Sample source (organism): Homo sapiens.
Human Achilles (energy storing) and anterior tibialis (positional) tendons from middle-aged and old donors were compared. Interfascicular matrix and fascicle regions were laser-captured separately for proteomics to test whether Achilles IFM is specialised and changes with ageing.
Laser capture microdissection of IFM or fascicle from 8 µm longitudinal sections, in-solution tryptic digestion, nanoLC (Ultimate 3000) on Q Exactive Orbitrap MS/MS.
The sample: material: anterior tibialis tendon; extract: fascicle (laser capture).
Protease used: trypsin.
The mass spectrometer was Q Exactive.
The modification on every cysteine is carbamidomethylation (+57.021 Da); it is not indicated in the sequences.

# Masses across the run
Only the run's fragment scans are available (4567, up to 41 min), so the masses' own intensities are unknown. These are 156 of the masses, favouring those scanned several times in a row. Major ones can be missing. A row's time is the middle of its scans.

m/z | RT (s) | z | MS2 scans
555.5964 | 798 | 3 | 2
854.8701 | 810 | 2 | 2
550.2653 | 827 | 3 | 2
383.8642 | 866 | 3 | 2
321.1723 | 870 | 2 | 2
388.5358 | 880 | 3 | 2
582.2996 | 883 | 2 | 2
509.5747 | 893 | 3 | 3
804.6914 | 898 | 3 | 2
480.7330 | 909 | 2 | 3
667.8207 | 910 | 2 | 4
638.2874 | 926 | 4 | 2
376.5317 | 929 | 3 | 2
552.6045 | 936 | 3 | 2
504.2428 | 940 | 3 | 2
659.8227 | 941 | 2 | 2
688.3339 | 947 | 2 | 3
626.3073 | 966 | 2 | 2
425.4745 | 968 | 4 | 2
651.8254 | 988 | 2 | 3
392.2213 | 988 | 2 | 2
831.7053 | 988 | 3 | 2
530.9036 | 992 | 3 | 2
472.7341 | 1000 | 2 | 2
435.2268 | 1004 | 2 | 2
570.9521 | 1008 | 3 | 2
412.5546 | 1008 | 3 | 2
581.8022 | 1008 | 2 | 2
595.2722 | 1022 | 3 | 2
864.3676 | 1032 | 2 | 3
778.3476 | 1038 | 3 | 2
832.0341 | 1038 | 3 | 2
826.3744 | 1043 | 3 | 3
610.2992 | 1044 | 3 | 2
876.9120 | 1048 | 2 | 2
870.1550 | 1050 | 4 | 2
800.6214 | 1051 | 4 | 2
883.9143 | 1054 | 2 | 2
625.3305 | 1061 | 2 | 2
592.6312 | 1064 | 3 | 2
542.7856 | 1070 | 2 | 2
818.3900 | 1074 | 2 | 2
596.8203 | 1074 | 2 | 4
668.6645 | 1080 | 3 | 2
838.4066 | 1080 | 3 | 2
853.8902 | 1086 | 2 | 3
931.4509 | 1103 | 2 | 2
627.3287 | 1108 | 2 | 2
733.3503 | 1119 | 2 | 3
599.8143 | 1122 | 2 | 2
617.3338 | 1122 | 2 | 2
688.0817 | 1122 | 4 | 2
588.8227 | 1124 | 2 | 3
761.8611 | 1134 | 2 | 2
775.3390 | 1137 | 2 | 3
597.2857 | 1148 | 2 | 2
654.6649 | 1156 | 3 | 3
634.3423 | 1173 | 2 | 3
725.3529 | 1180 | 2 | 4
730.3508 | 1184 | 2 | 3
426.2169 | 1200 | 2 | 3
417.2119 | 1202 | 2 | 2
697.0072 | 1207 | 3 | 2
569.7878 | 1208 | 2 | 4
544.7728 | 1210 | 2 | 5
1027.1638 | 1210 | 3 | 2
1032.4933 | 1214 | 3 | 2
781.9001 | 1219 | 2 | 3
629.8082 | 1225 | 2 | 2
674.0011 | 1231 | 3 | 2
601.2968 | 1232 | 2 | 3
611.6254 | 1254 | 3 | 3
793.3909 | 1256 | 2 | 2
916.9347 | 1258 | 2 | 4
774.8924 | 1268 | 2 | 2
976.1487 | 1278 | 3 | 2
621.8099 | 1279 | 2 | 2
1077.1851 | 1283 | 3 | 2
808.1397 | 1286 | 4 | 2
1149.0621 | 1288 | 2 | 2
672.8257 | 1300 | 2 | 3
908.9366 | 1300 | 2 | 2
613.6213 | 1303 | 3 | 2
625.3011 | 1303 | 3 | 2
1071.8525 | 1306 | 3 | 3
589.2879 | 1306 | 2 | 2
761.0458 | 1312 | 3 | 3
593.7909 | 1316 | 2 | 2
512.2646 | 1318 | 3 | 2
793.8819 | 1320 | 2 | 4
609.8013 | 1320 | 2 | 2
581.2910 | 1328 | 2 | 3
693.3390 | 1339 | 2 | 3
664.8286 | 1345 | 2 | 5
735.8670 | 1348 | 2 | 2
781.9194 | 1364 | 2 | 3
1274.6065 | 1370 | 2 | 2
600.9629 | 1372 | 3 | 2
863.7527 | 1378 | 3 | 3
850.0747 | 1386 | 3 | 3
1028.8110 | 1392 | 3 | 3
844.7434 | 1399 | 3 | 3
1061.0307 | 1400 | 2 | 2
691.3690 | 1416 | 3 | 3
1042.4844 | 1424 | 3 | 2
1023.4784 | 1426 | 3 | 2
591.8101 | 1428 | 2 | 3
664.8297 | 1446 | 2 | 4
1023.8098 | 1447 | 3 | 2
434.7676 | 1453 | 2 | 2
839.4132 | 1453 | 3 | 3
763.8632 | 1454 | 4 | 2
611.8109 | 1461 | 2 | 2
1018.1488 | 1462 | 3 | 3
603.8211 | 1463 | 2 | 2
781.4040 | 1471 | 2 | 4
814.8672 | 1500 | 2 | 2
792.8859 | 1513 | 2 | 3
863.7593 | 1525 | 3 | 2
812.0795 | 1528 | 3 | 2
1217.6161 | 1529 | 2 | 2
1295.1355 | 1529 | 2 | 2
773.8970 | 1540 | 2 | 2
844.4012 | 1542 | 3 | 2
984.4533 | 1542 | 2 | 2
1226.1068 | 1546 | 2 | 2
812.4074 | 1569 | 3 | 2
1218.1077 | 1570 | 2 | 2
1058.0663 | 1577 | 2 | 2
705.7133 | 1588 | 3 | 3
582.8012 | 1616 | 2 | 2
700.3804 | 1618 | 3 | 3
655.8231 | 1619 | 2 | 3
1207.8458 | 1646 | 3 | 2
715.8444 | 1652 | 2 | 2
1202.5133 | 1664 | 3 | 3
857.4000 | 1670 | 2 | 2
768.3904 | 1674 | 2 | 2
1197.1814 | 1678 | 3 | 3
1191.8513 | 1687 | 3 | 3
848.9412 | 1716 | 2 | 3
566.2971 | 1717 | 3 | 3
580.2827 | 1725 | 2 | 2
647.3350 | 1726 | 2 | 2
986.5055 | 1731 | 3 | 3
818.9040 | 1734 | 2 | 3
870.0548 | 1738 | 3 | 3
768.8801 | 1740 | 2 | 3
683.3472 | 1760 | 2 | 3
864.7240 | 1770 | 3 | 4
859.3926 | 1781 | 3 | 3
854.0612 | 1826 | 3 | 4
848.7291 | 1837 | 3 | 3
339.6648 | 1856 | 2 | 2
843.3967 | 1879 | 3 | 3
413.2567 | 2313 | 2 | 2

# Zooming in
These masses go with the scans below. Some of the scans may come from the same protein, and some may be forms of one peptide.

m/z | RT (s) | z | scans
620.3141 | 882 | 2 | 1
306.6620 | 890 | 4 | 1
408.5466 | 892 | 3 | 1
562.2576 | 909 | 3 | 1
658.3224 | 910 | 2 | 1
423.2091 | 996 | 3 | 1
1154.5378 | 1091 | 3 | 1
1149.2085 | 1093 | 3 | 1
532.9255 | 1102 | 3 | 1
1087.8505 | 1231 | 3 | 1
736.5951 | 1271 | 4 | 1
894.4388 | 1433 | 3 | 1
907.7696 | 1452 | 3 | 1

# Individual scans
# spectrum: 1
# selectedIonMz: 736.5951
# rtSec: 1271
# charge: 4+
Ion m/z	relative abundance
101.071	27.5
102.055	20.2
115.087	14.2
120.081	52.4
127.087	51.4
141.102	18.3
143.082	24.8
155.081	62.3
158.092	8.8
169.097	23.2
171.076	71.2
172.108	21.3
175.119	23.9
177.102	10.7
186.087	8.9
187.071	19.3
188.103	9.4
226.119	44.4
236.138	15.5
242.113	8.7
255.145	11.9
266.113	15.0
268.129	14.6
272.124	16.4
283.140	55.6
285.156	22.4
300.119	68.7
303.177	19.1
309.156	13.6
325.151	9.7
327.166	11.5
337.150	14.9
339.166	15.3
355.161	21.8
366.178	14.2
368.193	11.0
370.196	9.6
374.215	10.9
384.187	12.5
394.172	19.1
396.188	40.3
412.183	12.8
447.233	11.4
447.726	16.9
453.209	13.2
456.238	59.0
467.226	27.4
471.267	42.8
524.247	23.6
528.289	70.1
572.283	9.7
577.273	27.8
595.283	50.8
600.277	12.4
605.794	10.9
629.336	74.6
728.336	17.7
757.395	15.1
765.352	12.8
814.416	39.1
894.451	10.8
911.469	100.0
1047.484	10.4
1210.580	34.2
Ranking:
  GPP(+15.99)GAAGAP(+15.99)GPQGFQGPAGEP(+15.99)GEPGQTGPAGAR (70%)
  something unlisted (30%)
Source protein: Collagen alpha-2(I) chain (COL1A2, P08123), if the peptide is right
Ions assigned:
  911.47 y10
  629.34 y7
  171.08 P(+15.99)G internal
  528.29 y6
  300.12 GEP(+15.99) internal
  155.08 b2
  456.24 y10^2+
  283.14 GPQ internal
  120.08 Imm-F
  127.09 a2
  595.28 b8
  226.12 PQ internal
  471.27 y5
  396.19 b5
  814.42 y9
  1210.58 y13
  577.27 b8-H2O
  101.07 Imm-Q
  467.23 b6
  143.08 AA internal
  175.12 y1
  524.25 b7
  169.10 PA internal
  355.16 PAGE internal
  102.06 Imm-E
  187.07 GE internal
  303.18 y3
  141.10 PA-CO internal
  447.73 y10-NH3^2+
  236.14 y5^2+
  339.17 PP(+15.99)GA internal
  757.40 y8
  268.13 b3
  115.09 AA-CO internal
  453.21 P(+15.99)GPQG internal
  412.18 EPGQ internal
  765.35 b10
  384.19 PGQT internal
  600.28 P(+15.99)GPQGF internal
  327.17 TGPA internal
  447.23 y10-H2O^2+
  368.19 a5
  374.22 y4
  605.79 y13^2+
  894.45 y10-NH3
  1047.48 b13
  325.15 b4
  370.20 y8-H2O^2+
  186.09 QG internal
  158.09 y1-NH3
  242.11 P(+15.99)GA internal

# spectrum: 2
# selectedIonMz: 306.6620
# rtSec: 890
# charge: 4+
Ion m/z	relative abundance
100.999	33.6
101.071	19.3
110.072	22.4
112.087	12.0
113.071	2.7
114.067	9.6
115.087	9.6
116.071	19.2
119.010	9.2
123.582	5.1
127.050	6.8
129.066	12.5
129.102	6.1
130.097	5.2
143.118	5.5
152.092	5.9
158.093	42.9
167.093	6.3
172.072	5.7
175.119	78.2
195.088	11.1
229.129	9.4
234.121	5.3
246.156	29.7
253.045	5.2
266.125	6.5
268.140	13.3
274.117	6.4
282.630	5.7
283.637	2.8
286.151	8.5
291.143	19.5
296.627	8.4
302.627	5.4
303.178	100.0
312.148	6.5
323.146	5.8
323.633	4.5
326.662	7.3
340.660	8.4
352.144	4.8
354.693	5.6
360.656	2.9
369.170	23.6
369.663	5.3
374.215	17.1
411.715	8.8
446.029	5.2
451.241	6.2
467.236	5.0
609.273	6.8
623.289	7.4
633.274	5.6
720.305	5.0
Ranking:
  NGDKGHAGLAGAR (99%)
Source protein: Collagen alpha-2(I) chain (COL1A2, P08123)
Ions assigned:
  303.18 y3
  175.12 y1
  158.09 y1-NH3
  246.16 y2
  369.17 b8^2+
  110.07 Imm-H
  101.07 AG-CO internal
  374.22 y4
  129.07 AG internal
  112.09 Imm-R-NH3
  195.09 GH internal
  229.13 y2-NH3
  286.15 y3-NH3
  340.66 b7^2+
  296.63 b6-NH3^2+
  609.27 b6
  266.13 GHA internal
  167.09 GH-CO internal
  152.09 y3^2+
  323.15 GHAG internal
  172.07 b2
  123.58 y2^2+
  720.31 b8-NH3
  360.66 b8-NH3^2+

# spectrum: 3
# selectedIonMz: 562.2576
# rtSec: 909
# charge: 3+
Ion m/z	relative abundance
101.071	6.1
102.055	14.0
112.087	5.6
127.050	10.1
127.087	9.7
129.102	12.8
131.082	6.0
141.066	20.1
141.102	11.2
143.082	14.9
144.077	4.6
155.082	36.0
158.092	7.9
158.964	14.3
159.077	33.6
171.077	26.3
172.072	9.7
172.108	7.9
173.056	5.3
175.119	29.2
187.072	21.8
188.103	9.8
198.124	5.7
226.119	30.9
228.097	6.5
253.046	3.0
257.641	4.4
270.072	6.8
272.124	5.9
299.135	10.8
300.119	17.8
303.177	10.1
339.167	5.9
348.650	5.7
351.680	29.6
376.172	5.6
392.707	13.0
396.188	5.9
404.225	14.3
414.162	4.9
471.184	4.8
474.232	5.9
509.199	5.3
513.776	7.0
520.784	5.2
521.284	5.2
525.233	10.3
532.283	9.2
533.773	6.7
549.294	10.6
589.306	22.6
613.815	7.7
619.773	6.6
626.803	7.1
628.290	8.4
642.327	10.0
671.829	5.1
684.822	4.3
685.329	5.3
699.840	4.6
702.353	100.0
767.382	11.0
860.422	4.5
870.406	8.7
Ranking:
  GEP(+15.99)GAPGENGTP(+15.99)GQTGAR (45%)
  GEPGAP(+15.99)GENGTP(+15.99)GQTGAR (25%)
  something unlisted (30%)
Source protein: Collagen alpha-2(I) chain (COL1A2, P08123), if the peptide is right
Ions assigned for the leading candidate:
  702.35 y7
  155.08 PG internal
  159.08 a2
  226.12 GAP internal
  351.68 y7^2+
  175.12 y1
  171.08 P(+15.99)G internal
  589.31 y6
  187.07 b2
  300.12 b3
  143.08 P(+15.99)G-CO internal
  404.23 y4
  102.06 Imm-E
  299.14 P(+15.99)GQ internal
  525.23 b6
  303.18 y3
  127.09 PG-CO internal
  172.07 NG internal
  532.28 y5
  158.09 y1-NH3
  101.07 Imm-Q
  396.19 P(+15.99)GAPG internal
  272.12 a3
  339.17 P(+15.99)GAP internal
  112.09 Imm-R-NH3
  685.33 y7-NH3
  144.08 NG-CO internal
  860.42 y9
  257.64 y5-H2O^2+

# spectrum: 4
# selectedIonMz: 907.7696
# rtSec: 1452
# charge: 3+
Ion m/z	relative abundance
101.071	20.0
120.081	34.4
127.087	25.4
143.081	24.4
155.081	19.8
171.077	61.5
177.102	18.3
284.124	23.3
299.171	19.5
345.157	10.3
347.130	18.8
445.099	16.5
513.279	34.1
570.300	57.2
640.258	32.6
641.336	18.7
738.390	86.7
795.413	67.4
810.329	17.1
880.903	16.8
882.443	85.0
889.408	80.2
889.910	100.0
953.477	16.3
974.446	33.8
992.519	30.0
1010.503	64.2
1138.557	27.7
Ranking:
  GFTGLQGLP(+15.99)GP(+15.99)P(+15.99)GPSGDQGASGPAGPSGPR (20%)
  GFTGLQGLP(+15.99)GPP(+15.99)GP(+15.99)SGDQGASGPAGPSGPR (20%)
  something unlisted (60%)
Source protein: Collagen alpha-1(II) chain (COL2A1, P02458), if the peptide is right
Ions assigned for the leading candidate:
  889.91 y20^2+ isotope
  738.39 y8
  882.44 y10
  889.41 y20^2+
  795.41 y9
  1010.50 y12
  171.08 P(+15.99)G internal
  570.30 y6
  120.08 Imm-F
  513.28 y5
  974.45 y22^2+
  1138.56 y13
  127.09 GP-CO internal
  143.08 P(+15.99)G-CO internal
  284.12 P(+15.99)GP(+15.99) internal
  101.07 Imm-Q
  155.08 GP internal
  299.17 GLQ internal
  641.34 y7
  177.10 a2
  880.90 y20-NH3^2+
  953.48 y11
  345.16 b4-H2O

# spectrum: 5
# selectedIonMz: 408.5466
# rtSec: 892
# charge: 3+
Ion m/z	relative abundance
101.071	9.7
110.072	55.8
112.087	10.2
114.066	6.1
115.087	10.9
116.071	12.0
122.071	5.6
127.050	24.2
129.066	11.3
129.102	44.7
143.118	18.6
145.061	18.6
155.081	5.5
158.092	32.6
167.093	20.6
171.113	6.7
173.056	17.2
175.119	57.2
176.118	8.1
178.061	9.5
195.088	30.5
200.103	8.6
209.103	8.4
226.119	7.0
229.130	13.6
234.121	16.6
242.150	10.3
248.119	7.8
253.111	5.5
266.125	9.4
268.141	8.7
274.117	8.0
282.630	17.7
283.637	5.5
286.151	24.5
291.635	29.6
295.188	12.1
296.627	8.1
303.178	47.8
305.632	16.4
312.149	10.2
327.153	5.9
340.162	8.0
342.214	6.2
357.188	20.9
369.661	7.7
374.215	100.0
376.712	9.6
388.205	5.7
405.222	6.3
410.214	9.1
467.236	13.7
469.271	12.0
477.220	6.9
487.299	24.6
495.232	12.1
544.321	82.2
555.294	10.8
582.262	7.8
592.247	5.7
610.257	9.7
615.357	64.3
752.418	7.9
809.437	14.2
The same neutral mass as scan 2, at another charge and at about the same time. Recurring here: scan 2's y1, y3 and y4.
Ranking:
  NGDKGHAGLAGAR (99%)
Source protein: Collagen alpha-2(I) chain (COL1A2, P08123)
Ions assigned:
  374.22 y4
  544.32 y6
  615.36 y7
  175.12 y1
  110.07 Imm-H
  303.18 y3
  158.09 y1-NH3
  195.09 GH internal
  487.30 y5
  286.15 y3-NH3
  357.19 y4-NH3
  167.09 GH-CO internal
  145.06 GD-CO internal
  143.12 GL-CO internal
  173.06 GD internal
  809.44 y9
  229.13 y2-NH3
  469.27 y10^2+
  129.07 AG internal
  555.29 y12^2+
  242.15 AGL internal
  112.09 Imm-R-NH3
  101.07 AG-CO internal
  376.71 y8^2+
  266.13 GHA internal
  200.10 AGA internal
  209.10 HA internal
  296.63 b6-NH3^2+
  752.42 y8
  171.11 GL internal
  405.22 y9^2+
  592.25 b6-NH3

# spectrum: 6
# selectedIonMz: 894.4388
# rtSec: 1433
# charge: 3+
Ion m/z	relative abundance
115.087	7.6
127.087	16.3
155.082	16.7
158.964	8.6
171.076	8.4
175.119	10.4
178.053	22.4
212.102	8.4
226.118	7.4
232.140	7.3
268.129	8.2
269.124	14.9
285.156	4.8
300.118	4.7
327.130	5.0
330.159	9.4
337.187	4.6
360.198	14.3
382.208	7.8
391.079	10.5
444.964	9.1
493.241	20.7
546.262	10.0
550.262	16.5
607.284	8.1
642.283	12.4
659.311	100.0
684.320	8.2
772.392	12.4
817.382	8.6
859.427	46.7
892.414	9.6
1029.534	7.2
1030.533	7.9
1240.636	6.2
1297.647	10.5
Ranking:
  GDIGPP(+15.99)GPQGPP(+15.99)GPQGPNGLSIP(+15.99)GEQGR (30%)
  something unlisted (70%)
Source protein: Collagen alpha-1(XII) chain (COL12A1, Q99715), if the peptide is right
Ions assigned:
  659.31 y6
  859.43 y8
  493.24 PP(+15.99)GPQ internal
  155.08 GP internal
  550.26 PP(+15.99)GPQG internal
  127.09 GP-CO internal
  269.12 GPN internal
  360.20 y3
  772.39 y7
  642.28 y6-NH3
  1297.65 y13
  175.12 y1
  546.26 y5
  892.41 b10
  330.16 y6^2+
  817.38 b9-H2O
  212.10 PN internal
  171.08 P(+15.99)G internal
  268.13 b3-H2O
  1030.53 y10 isotope
  382.21 PNGL internal
  226.12 PQ internal
  232.14 y2
  1029.53 y10
  1240.64 y12
  285.16 NGL internal
  300.12 P(+15.99)GE internal

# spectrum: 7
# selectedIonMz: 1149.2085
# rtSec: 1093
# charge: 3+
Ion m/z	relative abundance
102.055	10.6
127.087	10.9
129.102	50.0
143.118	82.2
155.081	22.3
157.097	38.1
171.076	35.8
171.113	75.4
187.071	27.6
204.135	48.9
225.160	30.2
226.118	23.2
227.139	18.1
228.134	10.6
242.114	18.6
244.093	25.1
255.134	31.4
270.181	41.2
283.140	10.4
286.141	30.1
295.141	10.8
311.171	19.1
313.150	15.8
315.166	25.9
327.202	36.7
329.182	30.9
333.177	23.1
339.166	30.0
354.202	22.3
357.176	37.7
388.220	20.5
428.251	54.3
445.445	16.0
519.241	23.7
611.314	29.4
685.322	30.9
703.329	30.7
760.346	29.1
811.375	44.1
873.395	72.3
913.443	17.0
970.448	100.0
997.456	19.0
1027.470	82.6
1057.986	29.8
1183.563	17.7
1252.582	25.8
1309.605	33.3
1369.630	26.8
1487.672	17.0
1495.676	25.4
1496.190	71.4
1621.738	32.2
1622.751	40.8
Ranking: no confident match

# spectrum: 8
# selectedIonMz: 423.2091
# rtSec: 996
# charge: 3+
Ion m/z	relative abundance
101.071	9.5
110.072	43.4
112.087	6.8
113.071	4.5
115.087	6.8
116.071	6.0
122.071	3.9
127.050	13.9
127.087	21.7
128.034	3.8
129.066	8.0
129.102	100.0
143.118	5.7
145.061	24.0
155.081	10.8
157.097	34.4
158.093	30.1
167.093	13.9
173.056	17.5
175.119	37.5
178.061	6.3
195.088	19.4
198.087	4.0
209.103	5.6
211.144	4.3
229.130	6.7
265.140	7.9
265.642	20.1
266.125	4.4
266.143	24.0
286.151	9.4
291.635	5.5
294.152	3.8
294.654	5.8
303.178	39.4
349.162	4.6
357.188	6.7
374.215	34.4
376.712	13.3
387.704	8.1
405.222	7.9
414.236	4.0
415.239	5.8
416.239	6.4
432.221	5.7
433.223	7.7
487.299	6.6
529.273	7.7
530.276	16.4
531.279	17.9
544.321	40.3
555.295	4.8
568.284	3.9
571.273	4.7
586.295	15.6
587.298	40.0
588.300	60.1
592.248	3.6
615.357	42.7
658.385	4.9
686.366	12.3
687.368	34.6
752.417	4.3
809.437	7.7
Ranking: no peptide assigned

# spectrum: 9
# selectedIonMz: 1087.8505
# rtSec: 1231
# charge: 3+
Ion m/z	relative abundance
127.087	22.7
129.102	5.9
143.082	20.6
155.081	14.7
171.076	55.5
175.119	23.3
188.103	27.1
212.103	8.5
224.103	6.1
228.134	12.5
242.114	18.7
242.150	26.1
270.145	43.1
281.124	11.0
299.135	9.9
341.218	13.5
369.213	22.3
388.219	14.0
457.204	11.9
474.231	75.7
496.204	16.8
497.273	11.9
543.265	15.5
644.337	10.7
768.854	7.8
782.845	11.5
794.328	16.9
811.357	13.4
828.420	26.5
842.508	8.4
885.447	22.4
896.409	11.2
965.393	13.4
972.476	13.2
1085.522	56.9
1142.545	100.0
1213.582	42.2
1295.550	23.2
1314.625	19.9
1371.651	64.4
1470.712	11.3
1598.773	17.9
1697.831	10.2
Ranking:
  GPSGP(+15.99)P(+15.99)GP(+15.99)DGNKGEP(+15.99)GVVGAVGTAGP(+15.99)SGPSGLP(+15.99)GER (35%)
  something unlisted (65%)
Source protein: Collagen alpha-2(I) chain (COL1A2, P08123), if the peptide is right
Ions assigned:
  1142.55 y12
  474.23 y4
  1371.65 y15
  1085.52 y11
  171.08 GP(+15.99) internal
  270.15 P(+15.99)GV internal
  1213.58 y13
  828.42 y8
  175.12 y1
  1295.55 b14
  127.09 a2
  885.45 y9
  369.21 P(+15.99)GVV internal
  143.08 GP(+15.99)-CO internal
  1314.63 y14
  242.11 b3
  1598.77 y18
  543.27 y11^2+
  155.08 b2
  972.48 y10
  228.13 VGA internal
  457.20 y4-NH3
  497.27 P(+15.99)GVVGA internal
  782.85 b17^2+
  1470.71 y16
  896.41 b20^2+
  281.12 b4-H2O
  644.34 y6
  1697.83 y19
  299.14 b4
  224.10 b3-H2O

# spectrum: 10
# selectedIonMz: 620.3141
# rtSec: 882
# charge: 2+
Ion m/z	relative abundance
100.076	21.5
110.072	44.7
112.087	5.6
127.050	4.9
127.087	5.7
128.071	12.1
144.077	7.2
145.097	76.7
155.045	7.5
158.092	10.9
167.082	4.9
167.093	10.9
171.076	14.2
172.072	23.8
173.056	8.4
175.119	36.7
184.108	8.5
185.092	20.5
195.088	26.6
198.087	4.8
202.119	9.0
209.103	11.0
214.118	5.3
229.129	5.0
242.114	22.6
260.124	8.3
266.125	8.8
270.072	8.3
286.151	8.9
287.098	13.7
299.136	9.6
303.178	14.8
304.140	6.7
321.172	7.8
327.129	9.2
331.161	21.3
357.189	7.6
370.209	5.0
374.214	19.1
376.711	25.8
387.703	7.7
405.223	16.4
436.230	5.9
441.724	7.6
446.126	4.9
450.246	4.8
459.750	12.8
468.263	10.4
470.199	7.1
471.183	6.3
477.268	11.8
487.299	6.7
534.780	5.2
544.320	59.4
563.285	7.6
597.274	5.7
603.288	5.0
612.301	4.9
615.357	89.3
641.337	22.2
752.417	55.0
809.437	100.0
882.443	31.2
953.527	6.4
Ranking: not identified

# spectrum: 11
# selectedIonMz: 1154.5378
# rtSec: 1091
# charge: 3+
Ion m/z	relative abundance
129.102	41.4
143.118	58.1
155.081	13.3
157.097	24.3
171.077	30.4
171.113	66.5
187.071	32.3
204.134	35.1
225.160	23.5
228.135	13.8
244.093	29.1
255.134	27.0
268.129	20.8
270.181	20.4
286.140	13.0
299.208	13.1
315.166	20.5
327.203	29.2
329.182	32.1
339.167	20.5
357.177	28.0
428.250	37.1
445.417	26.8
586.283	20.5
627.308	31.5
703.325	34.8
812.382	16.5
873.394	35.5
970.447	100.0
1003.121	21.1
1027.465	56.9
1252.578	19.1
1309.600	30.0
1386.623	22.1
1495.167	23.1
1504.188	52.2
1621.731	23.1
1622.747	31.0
Ranking:
  GLVGEP(+15.99)GPAGSKGESGNKGEP(+15.99)GSAGPQGPP(+15.99)GPSGEEGK (30%)
  GLVGEP(+15.99)GP(+15.99)AGSKGESGNKGEPGSAGPQGPP(+15.99)GPSGEEGK (5%)
  something unlisted (65%)
Source protein: Collagen alpha-2(I) chain (COL1A2, P08123), if the peptide is right
Ions assigned for the leading candidate:
  970.45 y10
  171.11 b2
  143.12 a2
  1027.47 y11
  129.10 y1-H2O
  873.39 y9
  204.13 y2
  703.33 y7
  187.07 GE internal
  171.08 P(+15.99)G internal
  1309.60 y14
  327.20 b4
  157.10 VG internal
  1495.17 y33-NH3^2+
  268.13 P(+15.99)GP internal
  339.17 P(+15.99)GPA internal
  315.17 y3-H2O
  270.18 b3
  1252.58 y13
  155.08 GP internal
  299.21 a4
  286.14 VGE internal

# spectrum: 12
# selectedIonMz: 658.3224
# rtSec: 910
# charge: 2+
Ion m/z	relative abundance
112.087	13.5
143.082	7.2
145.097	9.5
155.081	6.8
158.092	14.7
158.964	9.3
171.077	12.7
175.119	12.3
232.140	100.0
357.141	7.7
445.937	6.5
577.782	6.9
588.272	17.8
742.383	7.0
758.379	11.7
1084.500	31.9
Ranking:
  GSP(+15.99)GSRGLP(+15.99)GADGR (35%)
  something unlisted (65%)
Source protein: Collagen alpha-2(I) chain (COL1A2, P08123), if the peptide is right
Ions assigned:
  232.14 y2
  1084.50 b12
  588.27 y6
  158.09 y1-NH3
  112.09 Imm-R-NH3
  171.08 P(+15.99)G internal
  175.12 y1
  758.38 y8
  357.14 P(+15.99)GAD internal
  143.08 P(+15.99)G-CO internal
  577.78 y12-NH3^2+

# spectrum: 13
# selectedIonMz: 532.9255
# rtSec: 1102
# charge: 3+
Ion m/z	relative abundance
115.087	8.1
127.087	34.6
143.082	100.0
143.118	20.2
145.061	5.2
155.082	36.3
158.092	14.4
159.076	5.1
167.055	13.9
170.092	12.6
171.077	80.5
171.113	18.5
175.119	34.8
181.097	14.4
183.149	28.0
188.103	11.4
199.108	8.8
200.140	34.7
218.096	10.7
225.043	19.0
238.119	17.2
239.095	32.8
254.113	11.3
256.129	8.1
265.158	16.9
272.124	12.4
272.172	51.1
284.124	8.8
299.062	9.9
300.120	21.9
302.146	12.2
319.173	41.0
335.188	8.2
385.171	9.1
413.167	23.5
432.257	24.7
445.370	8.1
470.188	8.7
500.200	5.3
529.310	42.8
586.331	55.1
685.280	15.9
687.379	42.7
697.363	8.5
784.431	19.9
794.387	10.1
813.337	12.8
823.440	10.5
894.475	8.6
Ranking:
  GP(+15.99)P(+15.99)GESGAAGPTGPIGSR (70%)
  something unlisted (30%)
Source protein: Collagen alpha-2(I) chain (COL1A2, P08123), if the peptide is right
Ions assigned:
  143.08 a2
  171.08 b2
  586.33 y6
  529.31 y5
  687.38 y7
  319.17 y3
  155.08 GP internal
  175.12 y1
  127.09 GP-CO internal
  432.26 y4
  413.17 P(+15.99)P(+15.99)GE internal
  300.12 P(+15.99)GE internal
  143.12 IG-CO internal
  784.43 y8
  171.11 IG internal
  265.16 y5^2+
  685.28 b8
  181.10 PT-H2O internal
  158.09 y1-NH3
  813.34 b10
  302.15 y3-NH3
  823.44 y9-H2O
  199.11 PT internal
  284.12 b3
  470.19 b5
  894.48 y10-H2O
  335.19 y7-H2O^2+
  256.13 a3
  500.20 P(+15.99)P(+15.99)GES internal
  145.06 SG internal
  159.08 TG internal

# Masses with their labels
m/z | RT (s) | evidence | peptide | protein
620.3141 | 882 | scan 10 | no label | -
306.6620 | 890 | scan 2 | NGDKGHAGLAGAR | COL1A2
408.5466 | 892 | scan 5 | NGDKGHAGLAGAR | COL1A2
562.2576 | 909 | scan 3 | GEP(+15.99)GAPGENGTP(+15.99)GQTGAR (only a guess) | COL1A2, if the peptide is right
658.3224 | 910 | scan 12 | GSP(+15.99)GSRGLP(+15.99)GADGR (only a guess) | COL1A2, if the peptide is right
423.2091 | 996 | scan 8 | no label | -
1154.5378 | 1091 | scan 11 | GLVGEP(+15.99)GPAGSKGESGNKGEP(+15.99)GSAGPQGPP(+15.99)GPSGEEGK (only a guess) | COL1A2, if the peptide is right
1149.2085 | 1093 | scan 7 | no label | -
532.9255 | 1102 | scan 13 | GP(+15.99)P(+15.99)GESGAAGPTGPIGSR (uncertain) | COL1A2, if the peptide is right
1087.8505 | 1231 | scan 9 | GPSGP(+15.99)P(+15.99)GP(+15.99)DGNKGEP(+15.99)GVVGAVGTAGP(+15.99)SGPSGLP(+15.99)GER (only a guess) | COL1A2, if the peptide is right
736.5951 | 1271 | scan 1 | GPP(+15.99)GAAGAP(+15.99)GPQGFQGPAGEP(+15.99)GEPGQTGPAGAR (uncertain) | COL1A2, if the peptide is right
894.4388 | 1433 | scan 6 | GDIGPP(+15.99)GPQGPP(+15.99)GPQGPNGLSIP(+15.99)GEQGR (only a guess) | COL12A1, if the peptide is right
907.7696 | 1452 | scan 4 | GFTGLQGLP(+15.99)GP(+15.99)P(+15.99)GPSGDQGASGPAGPSGPR (only a guess) | COL2A1, if the peptide is right